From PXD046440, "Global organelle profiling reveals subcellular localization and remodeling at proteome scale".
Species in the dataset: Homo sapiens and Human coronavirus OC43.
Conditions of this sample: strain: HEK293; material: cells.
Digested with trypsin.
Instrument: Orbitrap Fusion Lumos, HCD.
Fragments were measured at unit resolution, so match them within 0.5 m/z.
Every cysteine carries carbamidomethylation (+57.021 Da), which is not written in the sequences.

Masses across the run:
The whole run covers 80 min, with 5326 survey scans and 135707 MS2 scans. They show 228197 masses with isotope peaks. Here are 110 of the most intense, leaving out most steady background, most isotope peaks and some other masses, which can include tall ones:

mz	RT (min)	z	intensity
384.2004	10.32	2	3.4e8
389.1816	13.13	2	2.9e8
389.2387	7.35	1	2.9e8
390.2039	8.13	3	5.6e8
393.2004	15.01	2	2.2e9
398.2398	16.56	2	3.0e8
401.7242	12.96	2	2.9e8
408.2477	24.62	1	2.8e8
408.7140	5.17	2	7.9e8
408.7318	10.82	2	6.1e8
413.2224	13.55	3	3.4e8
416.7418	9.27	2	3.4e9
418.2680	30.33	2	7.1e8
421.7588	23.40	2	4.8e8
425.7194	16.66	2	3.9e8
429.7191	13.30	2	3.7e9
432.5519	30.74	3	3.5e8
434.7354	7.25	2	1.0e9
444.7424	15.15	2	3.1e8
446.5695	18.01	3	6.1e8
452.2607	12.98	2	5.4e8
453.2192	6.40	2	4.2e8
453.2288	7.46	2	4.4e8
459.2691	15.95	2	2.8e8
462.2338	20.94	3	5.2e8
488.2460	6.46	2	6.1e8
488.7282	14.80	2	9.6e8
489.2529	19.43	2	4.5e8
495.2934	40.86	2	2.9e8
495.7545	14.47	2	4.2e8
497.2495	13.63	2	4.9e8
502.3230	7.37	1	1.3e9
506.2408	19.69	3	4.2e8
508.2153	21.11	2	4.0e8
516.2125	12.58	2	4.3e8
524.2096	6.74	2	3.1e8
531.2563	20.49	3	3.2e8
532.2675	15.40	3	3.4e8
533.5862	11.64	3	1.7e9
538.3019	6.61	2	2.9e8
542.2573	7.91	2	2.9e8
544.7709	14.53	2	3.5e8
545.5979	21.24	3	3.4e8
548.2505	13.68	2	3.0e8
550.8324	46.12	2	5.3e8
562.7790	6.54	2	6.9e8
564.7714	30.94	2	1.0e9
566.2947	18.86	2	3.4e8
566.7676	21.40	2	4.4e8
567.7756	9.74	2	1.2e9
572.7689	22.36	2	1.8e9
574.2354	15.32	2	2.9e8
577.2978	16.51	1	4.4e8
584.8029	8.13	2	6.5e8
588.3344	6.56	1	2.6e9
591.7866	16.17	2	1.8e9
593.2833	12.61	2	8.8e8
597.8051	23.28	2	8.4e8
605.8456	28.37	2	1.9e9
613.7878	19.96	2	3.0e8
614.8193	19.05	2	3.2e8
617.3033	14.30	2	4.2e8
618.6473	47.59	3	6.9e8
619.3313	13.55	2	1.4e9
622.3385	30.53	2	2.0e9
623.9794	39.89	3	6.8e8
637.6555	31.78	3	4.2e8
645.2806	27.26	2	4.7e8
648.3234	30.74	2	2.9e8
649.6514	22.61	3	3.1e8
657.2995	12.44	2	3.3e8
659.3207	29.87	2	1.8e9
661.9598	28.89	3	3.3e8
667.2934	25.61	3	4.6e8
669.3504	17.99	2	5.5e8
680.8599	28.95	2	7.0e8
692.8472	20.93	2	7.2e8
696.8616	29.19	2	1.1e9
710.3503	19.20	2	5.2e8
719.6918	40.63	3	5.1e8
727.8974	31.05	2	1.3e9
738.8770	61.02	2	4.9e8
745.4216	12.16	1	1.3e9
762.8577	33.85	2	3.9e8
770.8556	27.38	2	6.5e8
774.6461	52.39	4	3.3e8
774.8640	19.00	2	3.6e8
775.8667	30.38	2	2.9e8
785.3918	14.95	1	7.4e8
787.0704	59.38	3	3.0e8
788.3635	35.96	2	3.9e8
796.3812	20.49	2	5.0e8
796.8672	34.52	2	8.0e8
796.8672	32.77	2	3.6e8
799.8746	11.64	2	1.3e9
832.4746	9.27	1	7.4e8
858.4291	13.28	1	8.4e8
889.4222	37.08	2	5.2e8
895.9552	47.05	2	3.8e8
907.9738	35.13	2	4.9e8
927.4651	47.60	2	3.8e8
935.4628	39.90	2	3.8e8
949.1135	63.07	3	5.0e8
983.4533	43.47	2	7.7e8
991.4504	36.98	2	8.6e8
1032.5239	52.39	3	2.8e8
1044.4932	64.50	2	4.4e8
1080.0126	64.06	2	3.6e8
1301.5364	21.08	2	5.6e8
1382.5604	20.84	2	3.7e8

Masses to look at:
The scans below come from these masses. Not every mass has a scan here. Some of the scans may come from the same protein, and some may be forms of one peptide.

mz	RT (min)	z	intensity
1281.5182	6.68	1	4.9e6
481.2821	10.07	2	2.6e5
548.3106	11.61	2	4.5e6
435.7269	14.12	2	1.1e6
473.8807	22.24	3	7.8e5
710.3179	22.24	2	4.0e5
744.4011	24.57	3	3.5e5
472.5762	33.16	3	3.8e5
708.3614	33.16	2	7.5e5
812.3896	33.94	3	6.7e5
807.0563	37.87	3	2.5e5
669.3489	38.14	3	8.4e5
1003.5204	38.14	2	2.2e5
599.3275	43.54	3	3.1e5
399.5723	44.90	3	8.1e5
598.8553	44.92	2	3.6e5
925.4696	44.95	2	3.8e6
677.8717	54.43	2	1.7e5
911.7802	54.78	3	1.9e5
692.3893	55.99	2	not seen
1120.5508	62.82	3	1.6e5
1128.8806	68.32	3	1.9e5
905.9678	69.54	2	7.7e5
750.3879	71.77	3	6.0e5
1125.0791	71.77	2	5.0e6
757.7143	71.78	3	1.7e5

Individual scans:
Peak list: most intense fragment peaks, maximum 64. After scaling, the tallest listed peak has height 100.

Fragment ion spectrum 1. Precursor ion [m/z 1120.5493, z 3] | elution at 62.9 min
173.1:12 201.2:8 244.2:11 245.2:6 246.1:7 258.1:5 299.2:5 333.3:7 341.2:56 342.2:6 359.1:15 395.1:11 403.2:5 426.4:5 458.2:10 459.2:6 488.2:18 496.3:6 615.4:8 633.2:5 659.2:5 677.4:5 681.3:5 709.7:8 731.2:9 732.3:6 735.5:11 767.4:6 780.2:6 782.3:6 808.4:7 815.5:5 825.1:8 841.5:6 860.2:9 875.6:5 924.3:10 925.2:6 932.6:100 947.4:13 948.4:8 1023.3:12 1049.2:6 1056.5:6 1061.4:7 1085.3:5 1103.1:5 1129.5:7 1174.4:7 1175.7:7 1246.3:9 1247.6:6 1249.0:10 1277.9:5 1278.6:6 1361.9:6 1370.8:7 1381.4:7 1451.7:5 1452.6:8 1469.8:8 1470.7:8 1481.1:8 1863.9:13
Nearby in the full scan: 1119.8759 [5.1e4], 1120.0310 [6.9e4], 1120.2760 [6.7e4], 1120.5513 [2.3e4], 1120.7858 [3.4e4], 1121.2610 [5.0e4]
Matched peaks: y(4) = 488.2, y(7) +GVS = 731.2, y(8) +E = 860.2, y(9) +S = 947.4, y(12) +AN[Deamidated]L = 1246.3, y(18)++ = 924.3, y(20)+++ +HG = 681.3, y(21)++ +A = 1056.5, y(22)++ +G = 1085.3, y(25)++ +VLD = 1249.0, y(26)+++ +Q = 875.6, y(28)++ +YD = 1451.7, b(2) +SL = 201.2, b(4) +EQ = 458.2, b(10)-NH3 = 1174.4, a(2) = 173.1, y(9) 13C = 948.4
What it could be:
1. SLEQYDQVLDGAHGASLTDLAN[Deamidated]LSEGVSLAER [0.55]

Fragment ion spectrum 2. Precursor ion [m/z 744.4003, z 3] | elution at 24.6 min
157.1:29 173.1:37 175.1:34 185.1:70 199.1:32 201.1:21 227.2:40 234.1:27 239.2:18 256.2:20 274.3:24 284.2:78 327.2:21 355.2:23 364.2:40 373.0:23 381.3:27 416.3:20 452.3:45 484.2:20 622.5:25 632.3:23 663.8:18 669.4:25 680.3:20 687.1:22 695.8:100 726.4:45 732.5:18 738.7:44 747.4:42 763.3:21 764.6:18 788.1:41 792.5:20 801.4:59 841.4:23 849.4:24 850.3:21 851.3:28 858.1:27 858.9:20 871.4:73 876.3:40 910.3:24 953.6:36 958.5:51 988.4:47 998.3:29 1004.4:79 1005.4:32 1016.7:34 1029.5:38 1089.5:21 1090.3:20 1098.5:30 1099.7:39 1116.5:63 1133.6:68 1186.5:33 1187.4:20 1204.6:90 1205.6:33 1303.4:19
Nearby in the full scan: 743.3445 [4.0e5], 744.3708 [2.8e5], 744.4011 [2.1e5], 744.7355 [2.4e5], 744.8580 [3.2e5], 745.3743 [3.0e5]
Matched peaks: y(1) +R = 175.1, y(7) = 788.1, y(9) +TV = 988.4, y(10) +T = 1089.5, y(16)++ = 841.4, y(17)++ +H = 910.3, y(18)++ +S = 953.6, b(2) +LL = 227.2, b(8) = 792.5, b(12)++ = 622.5, b(20)++ = 1029.5, y(1)-H2O = 157.1, b(13)-H2O++ = 663.8, a(2) = 199.1, y(6)-H2O or y(19)+++ = 669.4, precursor-H2O+++ = 738.7
What it could be:
1. LLVSHGANVNHTTVTNSTPLR [0.99]

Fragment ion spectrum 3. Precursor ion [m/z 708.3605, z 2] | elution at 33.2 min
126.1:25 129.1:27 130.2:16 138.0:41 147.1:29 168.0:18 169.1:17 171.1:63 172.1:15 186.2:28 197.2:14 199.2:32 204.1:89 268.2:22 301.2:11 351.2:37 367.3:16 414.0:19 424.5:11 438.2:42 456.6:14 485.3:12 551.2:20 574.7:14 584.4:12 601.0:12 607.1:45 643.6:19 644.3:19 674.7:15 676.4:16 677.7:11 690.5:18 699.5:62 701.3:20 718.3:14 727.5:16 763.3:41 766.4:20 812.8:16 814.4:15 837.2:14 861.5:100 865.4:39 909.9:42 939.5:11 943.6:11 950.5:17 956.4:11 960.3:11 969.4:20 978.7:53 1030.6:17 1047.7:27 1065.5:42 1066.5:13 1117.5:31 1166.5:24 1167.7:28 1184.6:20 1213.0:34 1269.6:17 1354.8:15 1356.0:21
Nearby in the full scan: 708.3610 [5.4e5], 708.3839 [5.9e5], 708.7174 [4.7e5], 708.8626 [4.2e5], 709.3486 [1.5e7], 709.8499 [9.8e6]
Matched peaks: y(1) +K = 147.1, y(2) +G = 204.1, y(3) +F = 351.2, y(4) +S = 438.2, y(5) +L = 551.2, b(6) = 766.4, b(7) +V = 865.4, b(9) +LS = 1065.5, b(10)++ +F = 607.1, b(11) +G = 1269.6, y(1)-H2O = 129.1, y(2)-H2O = 186.2, b(2)-H2O = 268.2, a(8) = 950.5, a(10) = 1184.6, precursor-H2O++ = 699.5, b(9) 13C = 1066.5
What it could be:
1. ERSYETVLSFGK [0.98]

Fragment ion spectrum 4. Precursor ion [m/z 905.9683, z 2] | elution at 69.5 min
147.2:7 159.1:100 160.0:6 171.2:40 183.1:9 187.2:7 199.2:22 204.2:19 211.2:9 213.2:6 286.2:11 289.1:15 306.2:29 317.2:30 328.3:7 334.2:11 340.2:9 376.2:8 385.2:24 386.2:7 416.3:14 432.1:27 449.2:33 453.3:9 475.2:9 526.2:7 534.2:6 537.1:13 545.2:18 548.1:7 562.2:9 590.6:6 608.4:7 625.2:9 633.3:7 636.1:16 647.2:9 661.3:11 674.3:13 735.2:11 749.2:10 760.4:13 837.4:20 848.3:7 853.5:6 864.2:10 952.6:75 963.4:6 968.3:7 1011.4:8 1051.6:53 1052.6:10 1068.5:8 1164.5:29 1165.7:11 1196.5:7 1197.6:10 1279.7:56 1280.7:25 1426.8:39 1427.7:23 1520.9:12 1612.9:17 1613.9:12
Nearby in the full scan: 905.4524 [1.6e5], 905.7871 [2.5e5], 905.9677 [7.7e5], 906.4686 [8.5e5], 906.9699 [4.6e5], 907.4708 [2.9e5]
Matched peaks: y(1) +K = 147.2, y(4) +KLS = 475.2, y(9) = 952.6, y(10)++ +D = 534.2, y(11) +P = 1164.5, y(13) +DF = 1426.8, b(2) +ER = 286.2, b(3) +V = 385.2, b(5) +DF = 647.2, b(3) 13C = 386.2, y(11) 13C = 1165.7, y(13) 13C = 1427.7
What it could be:
1. ERVDFPDGGYSLKLSK [0.65]

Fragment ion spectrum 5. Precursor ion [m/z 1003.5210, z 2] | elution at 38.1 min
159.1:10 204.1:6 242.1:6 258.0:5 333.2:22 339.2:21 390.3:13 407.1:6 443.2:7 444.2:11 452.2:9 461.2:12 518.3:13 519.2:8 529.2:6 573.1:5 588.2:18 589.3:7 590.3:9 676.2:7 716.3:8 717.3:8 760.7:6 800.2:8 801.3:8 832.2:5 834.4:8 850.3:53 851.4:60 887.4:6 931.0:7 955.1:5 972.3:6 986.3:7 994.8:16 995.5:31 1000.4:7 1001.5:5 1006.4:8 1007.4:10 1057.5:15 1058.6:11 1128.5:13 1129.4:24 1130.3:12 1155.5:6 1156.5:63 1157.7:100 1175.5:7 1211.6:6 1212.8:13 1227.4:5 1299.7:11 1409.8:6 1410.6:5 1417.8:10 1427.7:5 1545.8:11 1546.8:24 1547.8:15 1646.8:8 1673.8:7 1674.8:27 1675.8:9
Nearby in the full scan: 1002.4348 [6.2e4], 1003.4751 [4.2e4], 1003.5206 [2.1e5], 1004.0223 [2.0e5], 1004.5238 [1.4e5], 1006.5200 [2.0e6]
Matched peaks: y(2) +WK = 333.2, y(3) +Q = 461.2, y(4) +E = 590.3, y(6) +PY = 850.3, y(8) +GV = 1006.4, b(2) +RT = 258.0, b(7) = 800.2, b(8) +S = 887.4, b(9) +L = 1000.4, b(10) +G = 1057.5, b(10)++ = 529.2, b(11) +V = 1156.5, b(14) +PYE = 1545.8, b(15) +Q = 1673.8, y(3)-H2O = 443.2, y(4)-NH3 = 573.1, a(11) = 1128.5, y(3)-NH3 or b(8)++ = 444.2, imm W = 159.1, b(9) 13C = 1001.5, b(10) 13C = 1058.6
What it could be:
1. RTIQTAESLGVPYEQWK [0.99]

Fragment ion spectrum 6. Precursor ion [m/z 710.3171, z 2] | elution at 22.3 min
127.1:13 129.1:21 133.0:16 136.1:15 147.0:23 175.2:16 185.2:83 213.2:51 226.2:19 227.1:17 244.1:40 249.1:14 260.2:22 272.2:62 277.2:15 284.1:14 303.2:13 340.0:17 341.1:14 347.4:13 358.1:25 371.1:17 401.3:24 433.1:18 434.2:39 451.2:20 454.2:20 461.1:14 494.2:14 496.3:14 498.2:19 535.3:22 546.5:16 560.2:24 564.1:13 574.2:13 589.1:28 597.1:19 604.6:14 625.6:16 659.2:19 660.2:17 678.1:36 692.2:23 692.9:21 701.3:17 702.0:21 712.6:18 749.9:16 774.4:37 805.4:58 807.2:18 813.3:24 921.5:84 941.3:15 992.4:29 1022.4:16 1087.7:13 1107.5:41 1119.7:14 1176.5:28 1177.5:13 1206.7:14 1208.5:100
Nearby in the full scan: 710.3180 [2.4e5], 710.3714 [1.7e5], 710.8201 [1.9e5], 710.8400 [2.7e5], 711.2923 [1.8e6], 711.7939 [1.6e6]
Matched peaks: y(1) +R = 175.2, y(2) +P = 272.2, y(4) +SH = 496.3, y(6) +DY = 774.4, y(7) +F = 921.5, y(8) +T = 1022.4, y(10) +GP = 1176.5, b(2) +DQ = 244.1, b(2)-H2O = 226.2, b(3)-NH3 = 284.1, precursor-H2O++ = 701.3, imm Y = 136.1, y(10) 13C = 1177.5
What it could be:
1. DQGPTFDYSHPR [0.99]

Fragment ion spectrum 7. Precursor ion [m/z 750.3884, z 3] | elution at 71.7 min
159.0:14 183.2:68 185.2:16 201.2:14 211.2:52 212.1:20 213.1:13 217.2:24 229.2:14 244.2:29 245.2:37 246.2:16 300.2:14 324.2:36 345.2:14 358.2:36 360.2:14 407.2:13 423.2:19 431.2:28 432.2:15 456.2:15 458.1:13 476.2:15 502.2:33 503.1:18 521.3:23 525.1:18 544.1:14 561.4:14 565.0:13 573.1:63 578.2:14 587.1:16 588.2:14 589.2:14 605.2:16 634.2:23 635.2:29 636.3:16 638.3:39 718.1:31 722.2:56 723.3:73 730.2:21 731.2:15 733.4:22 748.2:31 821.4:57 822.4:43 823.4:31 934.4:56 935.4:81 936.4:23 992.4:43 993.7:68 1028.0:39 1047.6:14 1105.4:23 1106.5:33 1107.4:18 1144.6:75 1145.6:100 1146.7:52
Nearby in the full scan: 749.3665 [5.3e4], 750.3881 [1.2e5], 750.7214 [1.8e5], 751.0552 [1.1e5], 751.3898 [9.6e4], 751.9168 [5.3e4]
Matched peaks: y(2) +PK = 244.2, y(3) +N = 358.2, y(4) +Y = 521.3, y(5) +N = 635.2, y(6) +S = 722.2, y(7) +V = 821.4, y(8) +L = 934.4, y(9) +I = 1047.6, y(10) +P = 1144.6, y(10)++ = 573.1, b(7) = 748.2, b(8)++ +P = 423.2, b(9) +F = 992.4, b(10) +I = 1105.4, b(4)-H2O = 431.2, b(7)-H2O = 730.2, a(2) = 159.0, y(5) 13C = 636.3
What it could be:
1. EGFDALDPFIPILVSNYNPK [0.99]

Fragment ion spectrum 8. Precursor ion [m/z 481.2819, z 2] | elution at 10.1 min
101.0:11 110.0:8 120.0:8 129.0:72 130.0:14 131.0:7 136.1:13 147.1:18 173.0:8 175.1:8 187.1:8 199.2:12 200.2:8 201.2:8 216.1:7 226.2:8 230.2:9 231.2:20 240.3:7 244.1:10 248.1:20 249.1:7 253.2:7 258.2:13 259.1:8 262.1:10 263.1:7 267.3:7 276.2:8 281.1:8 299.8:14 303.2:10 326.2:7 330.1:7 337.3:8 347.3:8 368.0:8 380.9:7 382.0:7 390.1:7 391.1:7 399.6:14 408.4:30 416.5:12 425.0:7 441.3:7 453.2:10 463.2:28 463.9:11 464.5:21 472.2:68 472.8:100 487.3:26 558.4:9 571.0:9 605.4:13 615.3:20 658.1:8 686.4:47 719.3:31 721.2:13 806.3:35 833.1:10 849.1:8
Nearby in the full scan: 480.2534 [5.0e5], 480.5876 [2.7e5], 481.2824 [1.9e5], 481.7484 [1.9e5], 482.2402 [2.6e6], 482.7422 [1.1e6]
Matched peaks: y(1) +K = 147.1, y(2) +R = 303.2, y(4) +AL = 487.3, y(4)++ = 244.1, y(5) +Q = 615.3, y(6) +A = 686.4, b(2) +QF = 276.2, b(3) +A = 347.3, y(1)-H2O = 129.0, b(2)-H2O = 258.2, b(3)-NH3 = 330.1, a(1) = 101.0, a(2) = 248.1, precursor-H2O++ = 472.2, imm F = 120.0
What it could be:
1. QFAQALRK [0.99]

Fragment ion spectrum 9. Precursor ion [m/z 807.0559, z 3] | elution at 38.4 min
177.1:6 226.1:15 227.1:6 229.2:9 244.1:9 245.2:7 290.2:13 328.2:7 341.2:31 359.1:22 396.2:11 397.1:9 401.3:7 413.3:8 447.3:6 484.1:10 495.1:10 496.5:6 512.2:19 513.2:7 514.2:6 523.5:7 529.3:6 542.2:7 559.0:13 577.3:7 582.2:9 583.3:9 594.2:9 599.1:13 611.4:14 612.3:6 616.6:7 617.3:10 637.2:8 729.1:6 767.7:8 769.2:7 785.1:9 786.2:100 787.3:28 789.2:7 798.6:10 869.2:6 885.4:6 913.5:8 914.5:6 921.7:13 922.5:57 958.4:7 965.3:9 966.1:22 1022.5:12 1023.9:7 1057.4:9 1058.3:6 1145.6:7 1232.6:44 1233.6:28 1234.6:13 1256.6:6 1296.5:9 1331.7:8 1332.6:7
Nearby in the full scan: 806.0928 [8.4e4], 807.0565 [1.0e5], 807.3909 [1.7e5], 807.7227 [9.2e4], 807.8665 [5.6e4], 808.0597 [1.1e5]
Matched peaks: y(7) = 786.2, y(8) +V = 885.4, y(9) +H = 1022.5, y(11) +PI = 1232.6, y(11)++ = 617.3, y(12) +V = 1331.7, y(21)++ = 1145.6, b(3) +END = 359.1, b(5) +MS = 577.3, b(11)++ = 594.2, b(14)++ +PIH = 767.7, b(2)-H2O = 226.1, b(3)-H2O = 341.2, b(5)-H2O = 559.0, b(2) or y(2)-NH3 = 244.1, b(18)++ or y(18)++ = 965.3, y(7) 13C = 787.3, y(11) 13C = 1233.6, y(12) 13C = 1332.6
What it could be:
1. ENDMSPSNNVVPIHVPPTTENK [0.99]

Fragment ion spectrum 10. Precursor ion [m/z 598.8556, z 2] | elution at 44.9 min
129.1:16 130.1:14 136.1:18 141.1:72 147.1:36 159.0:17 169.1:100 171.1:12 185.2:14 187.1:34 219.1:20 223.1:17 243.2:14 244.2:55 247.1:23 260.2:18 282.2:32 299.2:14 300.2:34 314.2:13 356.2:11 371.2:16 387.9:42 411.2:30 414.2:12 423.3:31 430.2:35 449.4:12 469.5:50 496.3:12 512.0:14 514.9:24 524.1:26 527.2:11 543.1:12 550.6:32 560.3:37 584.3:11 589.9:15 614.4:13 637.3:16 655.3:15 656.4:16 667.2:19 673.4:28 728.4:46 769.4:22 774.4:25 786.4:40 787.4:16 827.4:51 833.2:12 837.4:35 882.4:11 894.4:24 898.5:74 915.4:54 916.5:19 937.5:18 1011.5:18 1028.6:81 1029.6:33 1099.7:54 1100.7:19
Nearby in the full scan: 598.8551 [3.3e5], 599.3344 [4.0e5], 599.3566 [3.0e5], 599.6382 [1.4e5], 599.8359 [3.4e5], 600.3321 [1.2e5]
Matched peaks: y(1) +K = 147.1, y(2) +L = 260.2, y(3) +Y = 423.3, y(4) +H = 560.3, y(5) +L = 673.4, y(6) +L = 786.4, y(7) +E = 915.4, y(8) +L = 1028.6, y(8)++ = 514.9, y(9) +A = 1099.7, y(9)++ = 550.6, b(2) +PA = 169.1, b(3) +L = 282.2, b(4) +E = 411.2, b(6) +LL = 637.3, b(7) +H = 774.4, b(7)++ = 387.9, b(8) +Y = 937.5, y(1)-H2O = 129.1, y(2)-NH3 = 243.2, y(5)-H2O = 655.3, y(6)-NH3 = 769.4, a(2) = 141.1, a(5) = 496.3, precursor-H2O++ = 589.9, imm Y = 136.1, y(6) 13C = 787.4, y(7) 13C = 916.5, y(8) 13C = 1029.6, y(9) 13C = 1100.7
What it could be:
1. PALELLHYLK [0.99]

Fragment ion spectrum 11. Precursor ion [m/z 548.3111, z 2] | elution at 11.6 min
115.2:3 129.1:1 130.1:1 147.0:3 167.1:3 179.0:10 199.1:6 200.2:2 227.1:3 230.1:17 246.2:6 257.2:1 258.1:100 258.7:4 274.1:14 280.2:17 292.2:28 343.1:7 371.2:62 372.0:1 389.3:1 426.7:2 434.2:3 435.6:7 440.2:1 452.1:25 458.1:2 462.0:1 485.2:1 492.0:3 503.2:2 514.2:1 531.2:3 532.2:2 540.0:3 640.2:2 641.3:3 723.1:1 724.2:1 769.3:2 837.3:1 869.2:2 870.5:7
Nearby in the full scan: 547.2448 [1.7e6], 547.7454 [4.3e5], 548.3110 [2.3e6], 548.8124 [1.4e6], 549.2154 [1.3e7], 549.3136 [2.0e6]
Matched peaks: y(1) +K = 147.0, y(2) +V = 246.2, y(3) +P = 343.1
What it could be:
1. EELRQPPVK [0.90]

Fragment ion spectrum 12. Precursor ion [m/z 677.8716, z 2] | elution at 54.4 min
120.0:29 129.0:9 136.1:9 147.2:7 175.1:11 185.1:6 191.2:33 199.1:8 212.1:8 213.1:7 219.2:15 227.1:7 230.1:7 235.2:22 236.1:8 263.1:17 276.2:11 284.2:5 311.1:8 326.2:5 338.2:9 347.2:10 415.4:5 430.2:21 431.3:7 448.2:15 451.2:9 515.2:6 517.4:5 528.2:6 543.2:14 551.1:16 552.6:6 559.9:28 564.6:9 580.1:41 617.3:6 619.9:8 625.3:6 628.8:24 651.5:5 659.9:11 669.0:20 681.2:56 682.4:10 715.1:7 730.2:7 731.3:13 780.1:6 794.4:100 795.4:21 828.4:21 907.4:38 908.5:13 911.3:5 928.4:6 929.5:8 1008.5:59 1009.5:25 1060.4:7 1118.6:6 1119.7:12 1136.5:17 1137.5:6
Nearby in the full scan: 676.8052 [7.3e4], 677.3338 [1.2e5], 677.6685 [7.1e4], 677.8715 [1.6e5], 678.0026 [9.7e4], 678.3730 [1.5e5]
Matched peaks: y(1) +R = 175.1, y(2) +Y = 338.2, y(3) +I = 451.2, y(4) +E = 580.1, y(5) +T = 681.2, y(6) +L = 794.4, y(7) +I = 907.4, y(8) +T = 1008.5, y(9) +Q = 1136.5, b(2) +AF = 219.2, b(3) +Q = 347.2, b(4) +T = 448.2, y(9)-H2O = 1118.6, y(9)-H2O++ = 559.9, b(4)-H2O = 430.2, b(5)-H2O = 543.2, a(2) = 191.2, precursor-H2O++ = 669.0, imm F = 120.0, imm Y = 136.1, b(4)-H2O 13C = 431.3, y(5) 13C = 682.4, y(6) 13C = 795.4, y(7) 13C = 908.5, y(8) 13C = 1009.5, y(9) 13C = 1137.5
What it could be:
1. AFQTILTEIYR [0.99]

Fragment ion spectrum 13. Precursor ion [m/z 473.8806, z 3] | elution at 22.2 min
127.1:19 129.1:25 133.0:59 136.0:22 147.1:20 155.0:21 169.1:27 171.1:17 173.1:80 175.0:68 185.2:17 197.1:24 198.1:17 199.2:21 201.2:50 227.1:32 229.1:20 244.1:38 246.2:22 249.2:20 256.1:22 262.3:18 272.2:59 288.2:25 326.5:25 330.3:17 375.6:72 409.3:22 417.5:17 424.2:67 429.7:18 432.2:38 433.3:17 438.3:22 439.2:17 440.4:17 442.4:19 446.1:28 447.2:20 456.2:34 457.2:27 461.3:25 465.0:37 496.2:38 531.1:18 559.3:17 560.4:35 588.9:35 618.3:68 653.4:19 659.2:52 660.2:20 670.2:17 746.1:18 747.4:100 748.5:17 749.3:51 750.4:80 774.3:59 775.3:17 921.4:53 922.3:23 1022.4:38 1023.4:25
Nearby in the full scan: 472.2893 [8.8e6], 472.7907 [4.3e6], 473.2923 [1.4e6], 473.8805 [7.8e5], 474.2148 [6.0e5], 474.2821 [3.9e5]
Same neutral mass as scan 6, at another charge and at about the same time. The peaks in common include that scan's b(2), y(1), y(2), y(4), y(6), y(7) and y(8).
Matched peaks: y(1) +R = 175.0, y(2) +P = 272.2, y(3) +H = 409.3, y(4) +S = 496.2, y(5) +Y = 659.2, y(5)++ = 330.3, y(6) +D = 774.3, y(7) +F = 921.4, y(7)++ = 461.3, y(8) +T = 1022.4, y(9)++ +P = 560.4, y(10)++ +G = 588.9, b(2) +DQ = 244.1, imm Y = 136.0, y(5) 13C = 660.2, y(6) 13C = 775.3, y(7) 13C = 922.3, y(8) 13C = 1023.4
What it could be:
1. DQGPTFDYSHPR [0.99]

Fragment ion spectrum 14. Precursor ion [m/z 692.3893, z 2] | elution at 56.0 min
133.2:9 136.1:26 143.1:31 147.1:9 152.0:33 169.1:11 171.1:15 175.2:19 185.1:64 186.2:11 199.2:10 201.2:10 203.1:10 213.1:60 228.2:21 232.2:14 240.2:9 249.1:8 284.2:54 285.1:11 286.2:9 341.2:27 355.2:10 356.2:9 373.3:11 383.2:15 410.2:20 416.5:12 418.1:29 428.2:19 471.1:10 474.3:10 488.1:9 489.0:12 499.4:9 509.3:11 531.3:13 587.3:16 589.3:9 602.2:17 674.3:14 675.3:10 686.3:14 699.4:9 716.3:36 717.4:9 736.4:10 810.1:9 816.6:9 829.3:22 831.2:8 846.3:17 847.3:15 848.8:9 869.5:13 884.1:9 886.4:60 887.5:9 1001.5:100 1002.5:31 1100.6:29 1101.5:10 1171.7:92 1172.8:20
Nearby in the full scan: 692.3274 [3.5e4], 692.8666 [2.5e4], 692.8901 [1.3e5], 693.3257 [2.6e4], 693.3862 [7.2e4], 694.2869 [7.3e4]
Matched peaks: y(1) +R = 175.2, y(2) +G = 232.2, y(3) +W = 418.1, y(4) +L = 531.3, y(5) +A = 602.2, y(6) +N = 716.3, y(7) +I = 829.3, y(8) +G = 886.4, y(9) +D = 1001.5, y(10) +V = 1100.6, y(11) +A = 1171.7, b(2) +LV = 213.1, b(3) +A = 284.2, b(4) +V = 383.2, a(2) = 185.1, a(4) = 355.2, y(6) 13C = 717.4, y(8) 13C = 887.5, y(9) 13C = 1002.5, y(10) 13C = 1101.5, y(11) 13C = 1172.8
What it could be:
1. LVAVDGINALWGR [0.99]

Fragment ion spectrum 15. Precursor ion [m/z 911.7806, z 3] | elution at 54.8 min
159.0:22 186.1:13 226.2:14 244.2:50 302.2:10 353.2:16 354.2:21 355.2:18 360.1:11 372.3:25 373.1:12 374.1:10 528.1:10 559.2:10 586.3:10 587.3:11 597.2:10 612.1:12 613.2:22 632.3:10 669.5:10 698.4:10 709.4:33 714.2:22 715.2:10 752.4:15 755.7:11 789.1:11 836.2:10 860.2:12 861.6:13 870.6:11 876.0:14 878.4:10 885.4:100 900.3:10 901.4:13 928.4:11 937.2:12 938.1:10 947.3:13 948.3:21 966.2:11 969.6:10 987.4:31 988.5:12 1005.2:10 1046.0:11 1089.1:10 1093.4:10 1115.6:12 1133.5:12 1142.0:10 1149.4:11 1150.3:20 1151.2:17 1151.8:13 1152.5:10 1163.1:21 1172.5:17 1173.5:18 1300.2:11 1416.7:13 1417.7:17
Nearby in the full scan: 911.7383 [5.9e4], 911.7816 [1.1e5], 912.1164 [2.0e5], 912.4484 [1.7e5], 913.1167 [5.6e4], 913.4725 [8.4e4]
Matched peaks: y(2) +PK = 244.2, y(3) +Q = 372.3, y(5) +TI = 586.3, y(8) +SVQ = 900.3, y(9) +S = 987.4, y(10) +Q = 1115.6, y(13) +PFG = 1416.7, y(13)++ = 709.4, y(14)++ +S = 752.4, y(16)++ +PA = 836.2, y(17)++ +P = 885.4, y(18)++ +S = 928.4, b(2) +NA = 186.1, b(8) = 878.4, y(3)-H2O = 354.2, b(6)-NH3 = 528.1, b(9)-H2O = 947.3, b(9)-NH3 = 948.3, y(6) or b(7)-NH3 = 714.2, y(11) or b(23)-H2O++ = 1172.5, imm W = 159.0, y(9) 13C = 988.5
What it could be:
1. NASGQSWFSPPASPFGQSSVQTIQPK [0.99]

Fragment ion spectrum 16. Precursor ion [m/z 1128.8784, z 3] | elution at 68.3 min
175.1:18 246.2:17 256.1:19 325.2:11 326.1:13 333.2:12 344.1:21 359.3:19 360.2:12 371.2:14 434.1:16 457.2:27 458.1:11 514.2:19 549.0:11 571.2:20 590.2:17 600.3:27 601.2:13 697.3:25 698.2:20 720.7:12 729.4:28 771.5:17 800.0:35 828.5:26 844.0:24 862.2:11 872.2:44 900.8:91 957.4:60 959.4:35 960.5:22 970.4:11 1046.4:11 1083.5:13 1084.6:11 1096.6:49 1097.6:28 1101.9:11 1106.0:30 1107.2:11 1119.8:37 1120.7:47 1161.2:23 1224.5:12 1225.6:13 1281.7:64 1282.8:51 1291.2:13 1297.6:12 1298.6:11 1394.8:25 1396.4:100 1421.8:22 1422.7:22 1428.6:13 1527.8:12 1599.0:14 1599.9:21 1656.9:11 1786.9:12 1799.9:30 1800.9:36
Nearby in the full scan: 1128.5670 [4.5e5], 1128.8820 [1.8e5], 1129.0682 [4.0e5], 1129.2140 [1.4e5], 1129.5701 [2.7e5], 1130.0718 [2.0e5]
Matched peaks: y(2) +WK = 333.2, y(7) = 970.4, y(8) +L = 1083.5, y(12) = 1421.8, y(15) +HDL = 1786.9, y(19)++ = 1106.0, y(22)++ +LEQ = 1291.2, y(24)++ +PL = 1396.4, b(4) = 434.1, b(9) = 1046.4, b(14)++ = 800.0, b(20)++ = 1101.9, y(20)-H2O++ = 1161.2, y(21)-H2O++ = 1225.6, b(3)-H2O = 256.1, a(2) = 175.1, a(3) = 246.2, y(8) 13C = 1084.6, y(12) 13C = 1422.7
What it could be:
1. DSACCPLLEQPN[Deamidated]IVHDLPAAVLSYCQVWK [0.45]
2. DSACCPLLEQPNIVHDLPAAVLSYCQVWK with an M+1 precursor [0.35]
3. DSACCPLLEQ[Deamidated]PNIVHDLPAAVLSYCQVWK [0.05]

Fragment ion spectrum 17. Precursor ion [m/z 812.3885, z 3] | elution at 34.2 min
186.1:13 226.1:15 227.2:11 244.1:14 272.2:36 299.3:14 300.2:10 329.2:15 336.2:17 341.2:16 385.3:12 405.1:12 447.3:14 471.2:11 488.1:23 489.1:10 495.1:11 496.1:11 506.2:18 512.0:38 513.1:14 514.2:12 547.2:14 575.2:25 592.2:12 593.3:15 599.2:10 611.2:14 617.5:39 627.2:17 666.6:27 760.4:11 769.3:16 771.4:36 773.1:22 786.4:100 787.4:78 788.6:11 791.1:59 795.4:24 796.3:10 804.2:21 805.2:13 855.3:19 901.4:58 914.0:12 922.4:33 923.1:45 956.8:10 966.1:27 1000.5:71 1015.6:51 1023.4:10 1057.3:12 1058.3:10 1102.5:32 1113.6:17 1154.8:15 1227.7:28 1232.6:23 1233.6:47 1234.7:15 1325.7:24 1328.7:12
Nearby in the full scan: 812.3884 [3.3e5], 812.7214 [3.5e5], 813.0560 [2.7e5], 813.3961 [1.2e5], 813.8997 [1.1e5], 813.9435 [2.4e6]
Relative to scan 9, the neutral mass is about 16.00 Da heavier. Shared peaks include that scan's y(7) and y(11). Shifted by that mass: scan 9's b(5) to 593.3.
Matched peaks: y(5) = 592.2, y(7) +PP = 786.4, y(9)++ +HV = 512.0, y(11) +PI = 1232.6, y(12)++ +V = 666.6, y(14)++ +NV = 773.1, b(2) +EN = 244.1, b(4) +DM[Oxidation] = 506.2, b(5) +S = 593.3, b(19)++ = 1023.4, b(2)-H2O = 226.1, b(3)-H2O = 341.2, b(4)-H2O = 488.1, b(5)-H2O or y(5)-NH3 = 575.2, b(17)++ or y(17)++ = 922.4, b(4)-H2O 13C = 489.1
What it could be:
1. ENDM[Oxidation]SPSNNVVPIHVPPTTENK [0.90]

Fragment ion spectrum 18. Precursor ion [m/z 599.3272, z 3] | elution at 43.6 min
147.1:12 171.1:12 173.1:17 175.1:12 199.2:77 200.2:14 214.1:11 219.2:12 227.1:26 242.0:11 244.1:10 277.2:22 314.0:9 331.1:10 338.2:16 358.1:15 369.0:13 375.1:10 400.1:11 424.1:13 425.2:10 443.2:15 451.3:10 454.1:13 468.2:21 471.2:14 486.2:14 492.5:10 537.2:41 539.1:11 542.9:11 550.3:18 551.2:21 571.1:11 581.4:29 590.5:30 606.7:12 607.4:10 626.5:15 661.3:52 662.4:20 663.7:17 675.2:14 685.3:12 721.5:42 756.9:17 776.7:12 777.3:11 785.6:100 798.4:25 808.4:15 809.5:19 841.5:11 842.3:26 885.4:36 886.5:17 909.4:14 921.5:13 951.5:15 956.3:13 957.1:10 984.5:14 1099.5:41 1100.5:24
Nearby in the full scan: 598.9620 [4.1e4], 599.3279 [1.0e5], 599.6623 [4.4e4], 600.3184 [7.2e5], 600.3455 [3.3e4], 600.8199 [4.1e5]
Matched peaks: y(1) +R = 175.1, y(2) +Y = 338.2, y(3) +I = 451.3, y(5) +PI = 661.3, y(5)++ = 331.1, y(6) +H = 798.4, y(7) +S = 885.4, y(8) +V = 984.5, y(9) +D = 1099.5, y(9)++ = 550.3, y(10)++ +I = 606.7, y(11)++ +N = 663.7, y(12)++ +D = 721.5, y(13)++ +A = 756.9, y(14)++ +G = 785.6, b(2) +IL = 227.1, a(2) = 199.2, y(7)++ or y(11)+++ = 443.2, y(5) 13C = 662.4, y(7) 13C = 886.5, y(9) 13C = 1100.5
What it could be:
1. ILGADNIDVSHPIIYR [0.99]

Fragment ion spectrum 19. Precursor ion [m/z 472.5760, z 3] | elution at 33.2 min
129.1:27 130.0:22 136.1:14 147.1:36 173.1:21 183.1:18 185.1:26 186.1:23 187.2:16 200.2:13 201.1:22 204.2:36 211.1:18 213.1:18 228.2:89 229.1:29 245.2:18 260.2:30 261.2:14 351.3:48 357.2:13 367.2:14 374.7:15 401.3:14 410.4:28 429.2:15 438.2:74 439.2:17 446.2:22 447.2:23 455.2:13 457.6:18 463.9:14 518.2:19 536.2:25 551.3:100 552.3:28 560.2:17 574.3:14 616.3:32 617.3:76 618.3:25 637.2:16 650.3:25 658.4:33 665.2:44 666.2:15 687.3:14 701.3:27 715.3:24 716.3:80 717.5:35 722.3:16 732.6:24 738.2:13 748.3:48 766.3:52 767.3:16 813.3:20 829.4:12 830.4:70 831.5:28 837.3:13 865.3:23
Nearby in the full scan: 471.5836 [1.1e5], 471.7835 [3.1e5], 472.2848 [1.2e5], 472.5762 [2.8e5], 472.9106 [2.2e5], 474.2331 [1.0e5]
Same neutral mass as scan 3, at another charge and at about the same time. Shared peaks include that scan's b(6), b(7), y(1), y(2), y(3), y(4) and y(5).
Matched peaks: y(1) +K = 147.1, y(2) +G = 204.2, y(3) +F = 351.3, y(4) +S = 438.2, y(5) +L = 551.3, y(6) +V = 650.3, b(4) = 536.2, b(5) +E = 665.2, b(6) +T = 766.3, b(7) +V = 865.3, y(1)-H2O = 129.1, b(4)-H2O = 518.2, b(6)-H2O = 748.3, b(6)-H2O++ = 374.7, imm Y = 136.1, y(4) 13C = 439.2, y(5) 13C = 552.3, b(5) 13C = 666.2, b(6) 13C = 767.3
What it could be:
1. ERSYETVLSFGK [0.99]

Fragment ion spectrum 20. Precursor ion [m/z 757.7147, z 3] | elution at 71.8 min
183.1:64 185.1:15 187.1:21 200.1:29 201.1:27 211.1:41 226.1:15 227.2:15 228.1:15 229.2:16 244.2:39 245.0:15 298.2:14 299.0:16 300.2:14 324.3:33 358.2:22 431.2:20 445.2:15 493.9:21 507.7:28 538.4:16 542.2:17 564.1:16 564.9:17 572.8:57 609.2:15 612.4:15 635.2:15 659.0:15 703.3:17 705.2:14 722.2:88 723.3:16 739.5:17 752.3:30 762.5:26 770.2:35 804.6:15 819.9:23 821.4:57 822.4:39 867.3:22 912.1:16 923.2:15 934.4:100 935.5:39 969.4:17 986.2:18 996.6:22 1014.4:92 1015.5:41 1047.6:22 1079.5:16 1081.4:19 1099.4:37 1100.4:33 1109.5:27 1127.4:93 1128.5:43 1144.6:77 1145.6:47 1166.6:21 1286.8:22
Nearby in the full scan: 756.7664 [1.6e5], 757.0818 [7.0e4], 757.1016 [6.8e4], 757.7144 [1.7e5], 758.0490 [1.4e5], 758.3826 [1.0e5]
Relative to scan 7, this peptide measures about 21.98 Da heavier. Shared peaks include scan 7's y(3), y(5), y(6), y(7), y(8), y(9), y(10) and y(10)++. Shifted by that mass: that scan's b(7) to 770.2, b(9) to 1014.4, b(10) to 1127.4.
Matched peaks: y(2) +PK = 244.2, y(3) +N = 358.2, y(5) +NY = 635.2, y(6) +S = 722.2, y(7) +V = 821.4, y(8) +L = 934.4, y(9) +I = 1047.6, y(10) +P = 1144.6, y(10)++ = 572.8, y(17)++ = 969.4, b(2) +EG = 187.1, b(5) +FD[Cation:Na]A = 542.2, b(7) +LD = 770.2, b(8) +P = 867.3, b(9) +F = 1014.4, b(10) +I = 1127.4, y(2)-H2O = 226.1, y(6)-NH3 = 705.2, b(7)-H2O = 752.3, b(10)-H2O = 1109.5, y(6) 13C = 723.3, y(8) 13C = 935.5, b(9) 13C = 1015.5, b(10) 13C = 1128.5, y(10) 13C = 1145.6
What it could be:
1. EGFDALDPFIPILVSNYNPK, carrying a sodium ion in place of a proton (+21.982 Da) at an undetermined site [0.90]

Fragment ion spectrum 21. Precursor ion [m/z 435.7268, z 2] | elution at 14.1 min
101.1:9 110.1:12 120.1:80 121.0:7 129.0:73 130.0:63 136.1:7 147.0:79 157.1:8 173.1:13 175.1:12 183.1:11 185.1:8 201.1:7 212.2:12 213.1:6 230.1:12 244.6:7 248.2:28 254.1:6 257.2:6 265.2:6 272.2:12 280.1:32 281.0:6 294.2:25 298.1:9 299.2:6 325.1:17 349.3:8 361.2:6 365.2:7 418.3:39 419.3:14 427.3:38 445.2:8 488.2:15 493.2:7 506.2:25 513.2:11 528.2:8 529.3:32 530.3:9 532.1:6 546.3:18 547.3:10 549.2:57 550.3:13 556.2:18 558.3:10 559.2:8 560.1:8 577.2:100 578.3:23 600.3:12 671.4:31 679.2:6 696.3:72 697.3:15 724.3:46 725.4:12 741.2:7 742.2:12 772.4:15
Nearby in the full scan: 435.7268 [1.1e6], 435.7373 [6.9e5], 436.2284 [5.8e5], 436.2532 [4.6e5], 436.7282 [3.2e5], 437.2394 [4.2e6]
Matched peaks: y(1) +K = 147.0, y(2) +F = 294.2, y(3) +A = 365.2, b(2) +RD = 272.2, b(4) +FS = 506.2, b(5) +A = 577.2, b(6) +F = 724.3, b(2)-H2O = 254.1, b(4)-H2O = 488.2, b(5)-NH3 = 560.1, a(1) or y(1)-H2O = 129.0, imm F = 120.1, b(5) 13C = 578.3, b(6) 13C = 725.4
What it could be:
1. RDFSAFK [0.99]

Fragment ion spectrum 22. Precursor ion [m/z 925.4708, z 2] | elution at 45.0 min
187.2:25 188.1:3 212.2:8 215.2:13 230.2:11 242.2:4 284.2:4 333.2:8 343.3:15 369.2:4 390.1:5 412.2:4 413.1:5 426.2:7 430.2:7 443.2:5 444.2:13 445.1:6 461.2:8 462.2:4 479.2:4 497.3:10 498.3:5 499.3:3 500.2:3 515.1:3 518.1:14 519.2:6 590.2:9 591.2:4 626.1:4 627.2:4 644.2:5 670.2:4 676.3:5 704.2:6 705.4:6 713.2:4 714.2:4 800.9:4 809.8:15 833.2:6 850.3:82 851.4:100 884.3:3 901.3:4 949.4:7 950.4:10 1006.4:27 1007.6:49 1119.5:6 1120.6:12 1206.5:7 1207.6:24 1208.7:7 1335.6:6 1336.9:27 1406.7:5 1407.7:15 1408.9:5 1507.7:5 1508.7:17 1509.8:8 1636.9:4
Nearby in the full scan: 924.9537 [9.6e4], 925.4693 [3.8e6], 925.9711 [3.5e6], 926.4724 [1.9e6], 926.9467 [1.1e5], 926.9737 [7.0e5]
Relative to scan 5, the neutral mass is about 156.10 Da lighter. The peaks in common include that scan's y(2), y(3), y(4), y(6) and y(8). Moved by the same mass: that scan's b(7) to 644.2 (b(6) here), b(10) to 901.3 (b(9) here).
Matched peaks: y(2) +WK = 333.2, y(3) +Q = 461.2, y(4) +E = 590.2, y(6) +PY = 850.3, y(7) +V = 949.4, y(8) +G = 1006.4, y(9) +L = 1119.5, y(10) +S = 1206.5, y(11) +E = 1335.6, y(12) +A = 1406.7, y(13) +T = 1507.7, b(2) +TI = 215.2, b(3) +Q = 343.3, b(4) +T = 444.2, b(5) +A = 515.1, b(6) +E = 644.2, b(9) +SLG = 901.3, y(3)-H2O = 443.2, y(6)-NH3 = 833.2, b(4)-H2O = 426.2, b(5)-H2O = 497.3, b(6)-H2O = 626.1, b(7)-H2O = 713.2, b(7)-NH3 = 714.2, b(9)-NH3 = 884.3, a(2) = 187.2, y(14)-H2O++ or y(14)-NH3++ = 809.8, y(4) 13C = 591.2
What it could be:
1. TIQTAESLGVPYEQWK [0.99]

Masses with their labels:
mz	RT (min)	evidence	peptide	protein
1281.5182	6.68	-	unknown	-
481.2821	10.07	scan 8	QFAQALRK	PFKFB2
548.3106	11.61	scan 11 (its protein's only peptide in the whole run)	EELRQPPVK	DCAF6 (rests on one peptide)
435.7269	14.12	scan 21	RDFSAFK	CNNM4
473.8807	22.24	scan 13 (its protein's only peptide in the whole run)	DQGPTFDYSHPR	B4GALT3 (rests on one peptide)
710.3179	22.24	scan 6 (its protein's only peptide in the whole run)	DQGPTFDYSHPR	B4GALT3 (rests on one peptide)
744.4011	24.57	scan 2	LLVSHGANVNHTTVTNSTPLR	FEM1B
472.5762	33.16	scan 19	ERSYETVLSFGK	REEP4
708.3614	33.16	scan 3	ERSYETVLSFGK	REEP4
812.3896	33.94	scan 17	ENDM[Oxidation]SPSNNVVPIHVPPTTENK	RAB11A
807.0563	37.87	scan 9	ENDMSPSNNVVPIHVPPTTENK	RAB11A
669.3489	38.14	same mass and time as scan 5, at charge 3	RTIQTAESLGVPYEQWK	PFKFB2
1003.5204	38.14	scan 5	RTIQTAESLGVPYEQWK	PFKFB2
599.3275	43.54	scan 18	ILGADNIDVSHPIIYR	FEM1B
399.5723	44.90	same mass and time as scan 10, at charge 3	PALELLHYLK	DAP3
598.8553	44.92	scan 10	PALELLHYLK	DAP3
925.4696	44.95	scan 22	TIQTAESLGVPYEQWK	PFKFB2
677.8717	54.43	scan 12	AFQTILTEIYR	RAB11A
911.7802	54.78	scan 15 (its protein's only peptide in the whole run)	NASGQSWFSPPASPFGQSSVQTIQPK	NRSN2 (rests on one peptide)
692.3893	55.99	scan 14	LVAVDGINALWGR	DAP3
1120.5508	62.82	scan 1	SLEQYDQVLDGAHGASLTDLAN[Deamidated]LSEGVSLAER (uncertain)	EPS15L1, if the peptide is right
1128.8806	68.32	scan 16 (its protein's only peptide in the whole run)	DSACCPLLEQPN[Deamidated]IVHDLPAAVLSYCQVWK (modification uncertain)	PSMG1 (rests on one peptide)
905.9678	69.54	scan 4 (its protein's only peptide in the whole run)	ERVDFPDGGYSLKLSK (uncertain)	SLAMF7, if the peptide is right (rests on one peptide)
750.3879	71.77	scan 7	EGFDALDPFIPILVSNYNPK	DAP3
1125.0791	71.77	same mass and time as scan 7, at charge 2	EGFDALDPFIPILVSNYNPK	DAP3
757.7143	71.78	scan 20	EGFDALDPFIPILVSNYNPK plus a sodium ion in place of a proton (+21.982 Da), site not determined	DAP3

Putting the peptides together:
- Scans 2 and 18: 2 peptides of Protein fem-1 homolog B (FEM1B, Q9UK73). These scans cover residues 106-126 and 335-350 of its 627 residues.
- Scans 5, 8 and 22: 3 peptides of 6-phosphofructo-2-kinase/fructose-2,6-bisphosphatase 2 (PFKFB2, O60825). These scans cover residues 280-287 and 306-322 of its 505 residues.
- Scans 7, 10, 14 and 20: 3 peptides of Small ribosomal subunit protein mS29 (DAP3, P51398). These scans cover residues 104-113, 259-271 and 332-351 of its 398 residues.
- Scans 9, 12 and 17: 2 peptides of Ras-related protein Rab-11A (RAB11A, P62491). These scans cover residues 164-174 and 186-207 of its 216 residues.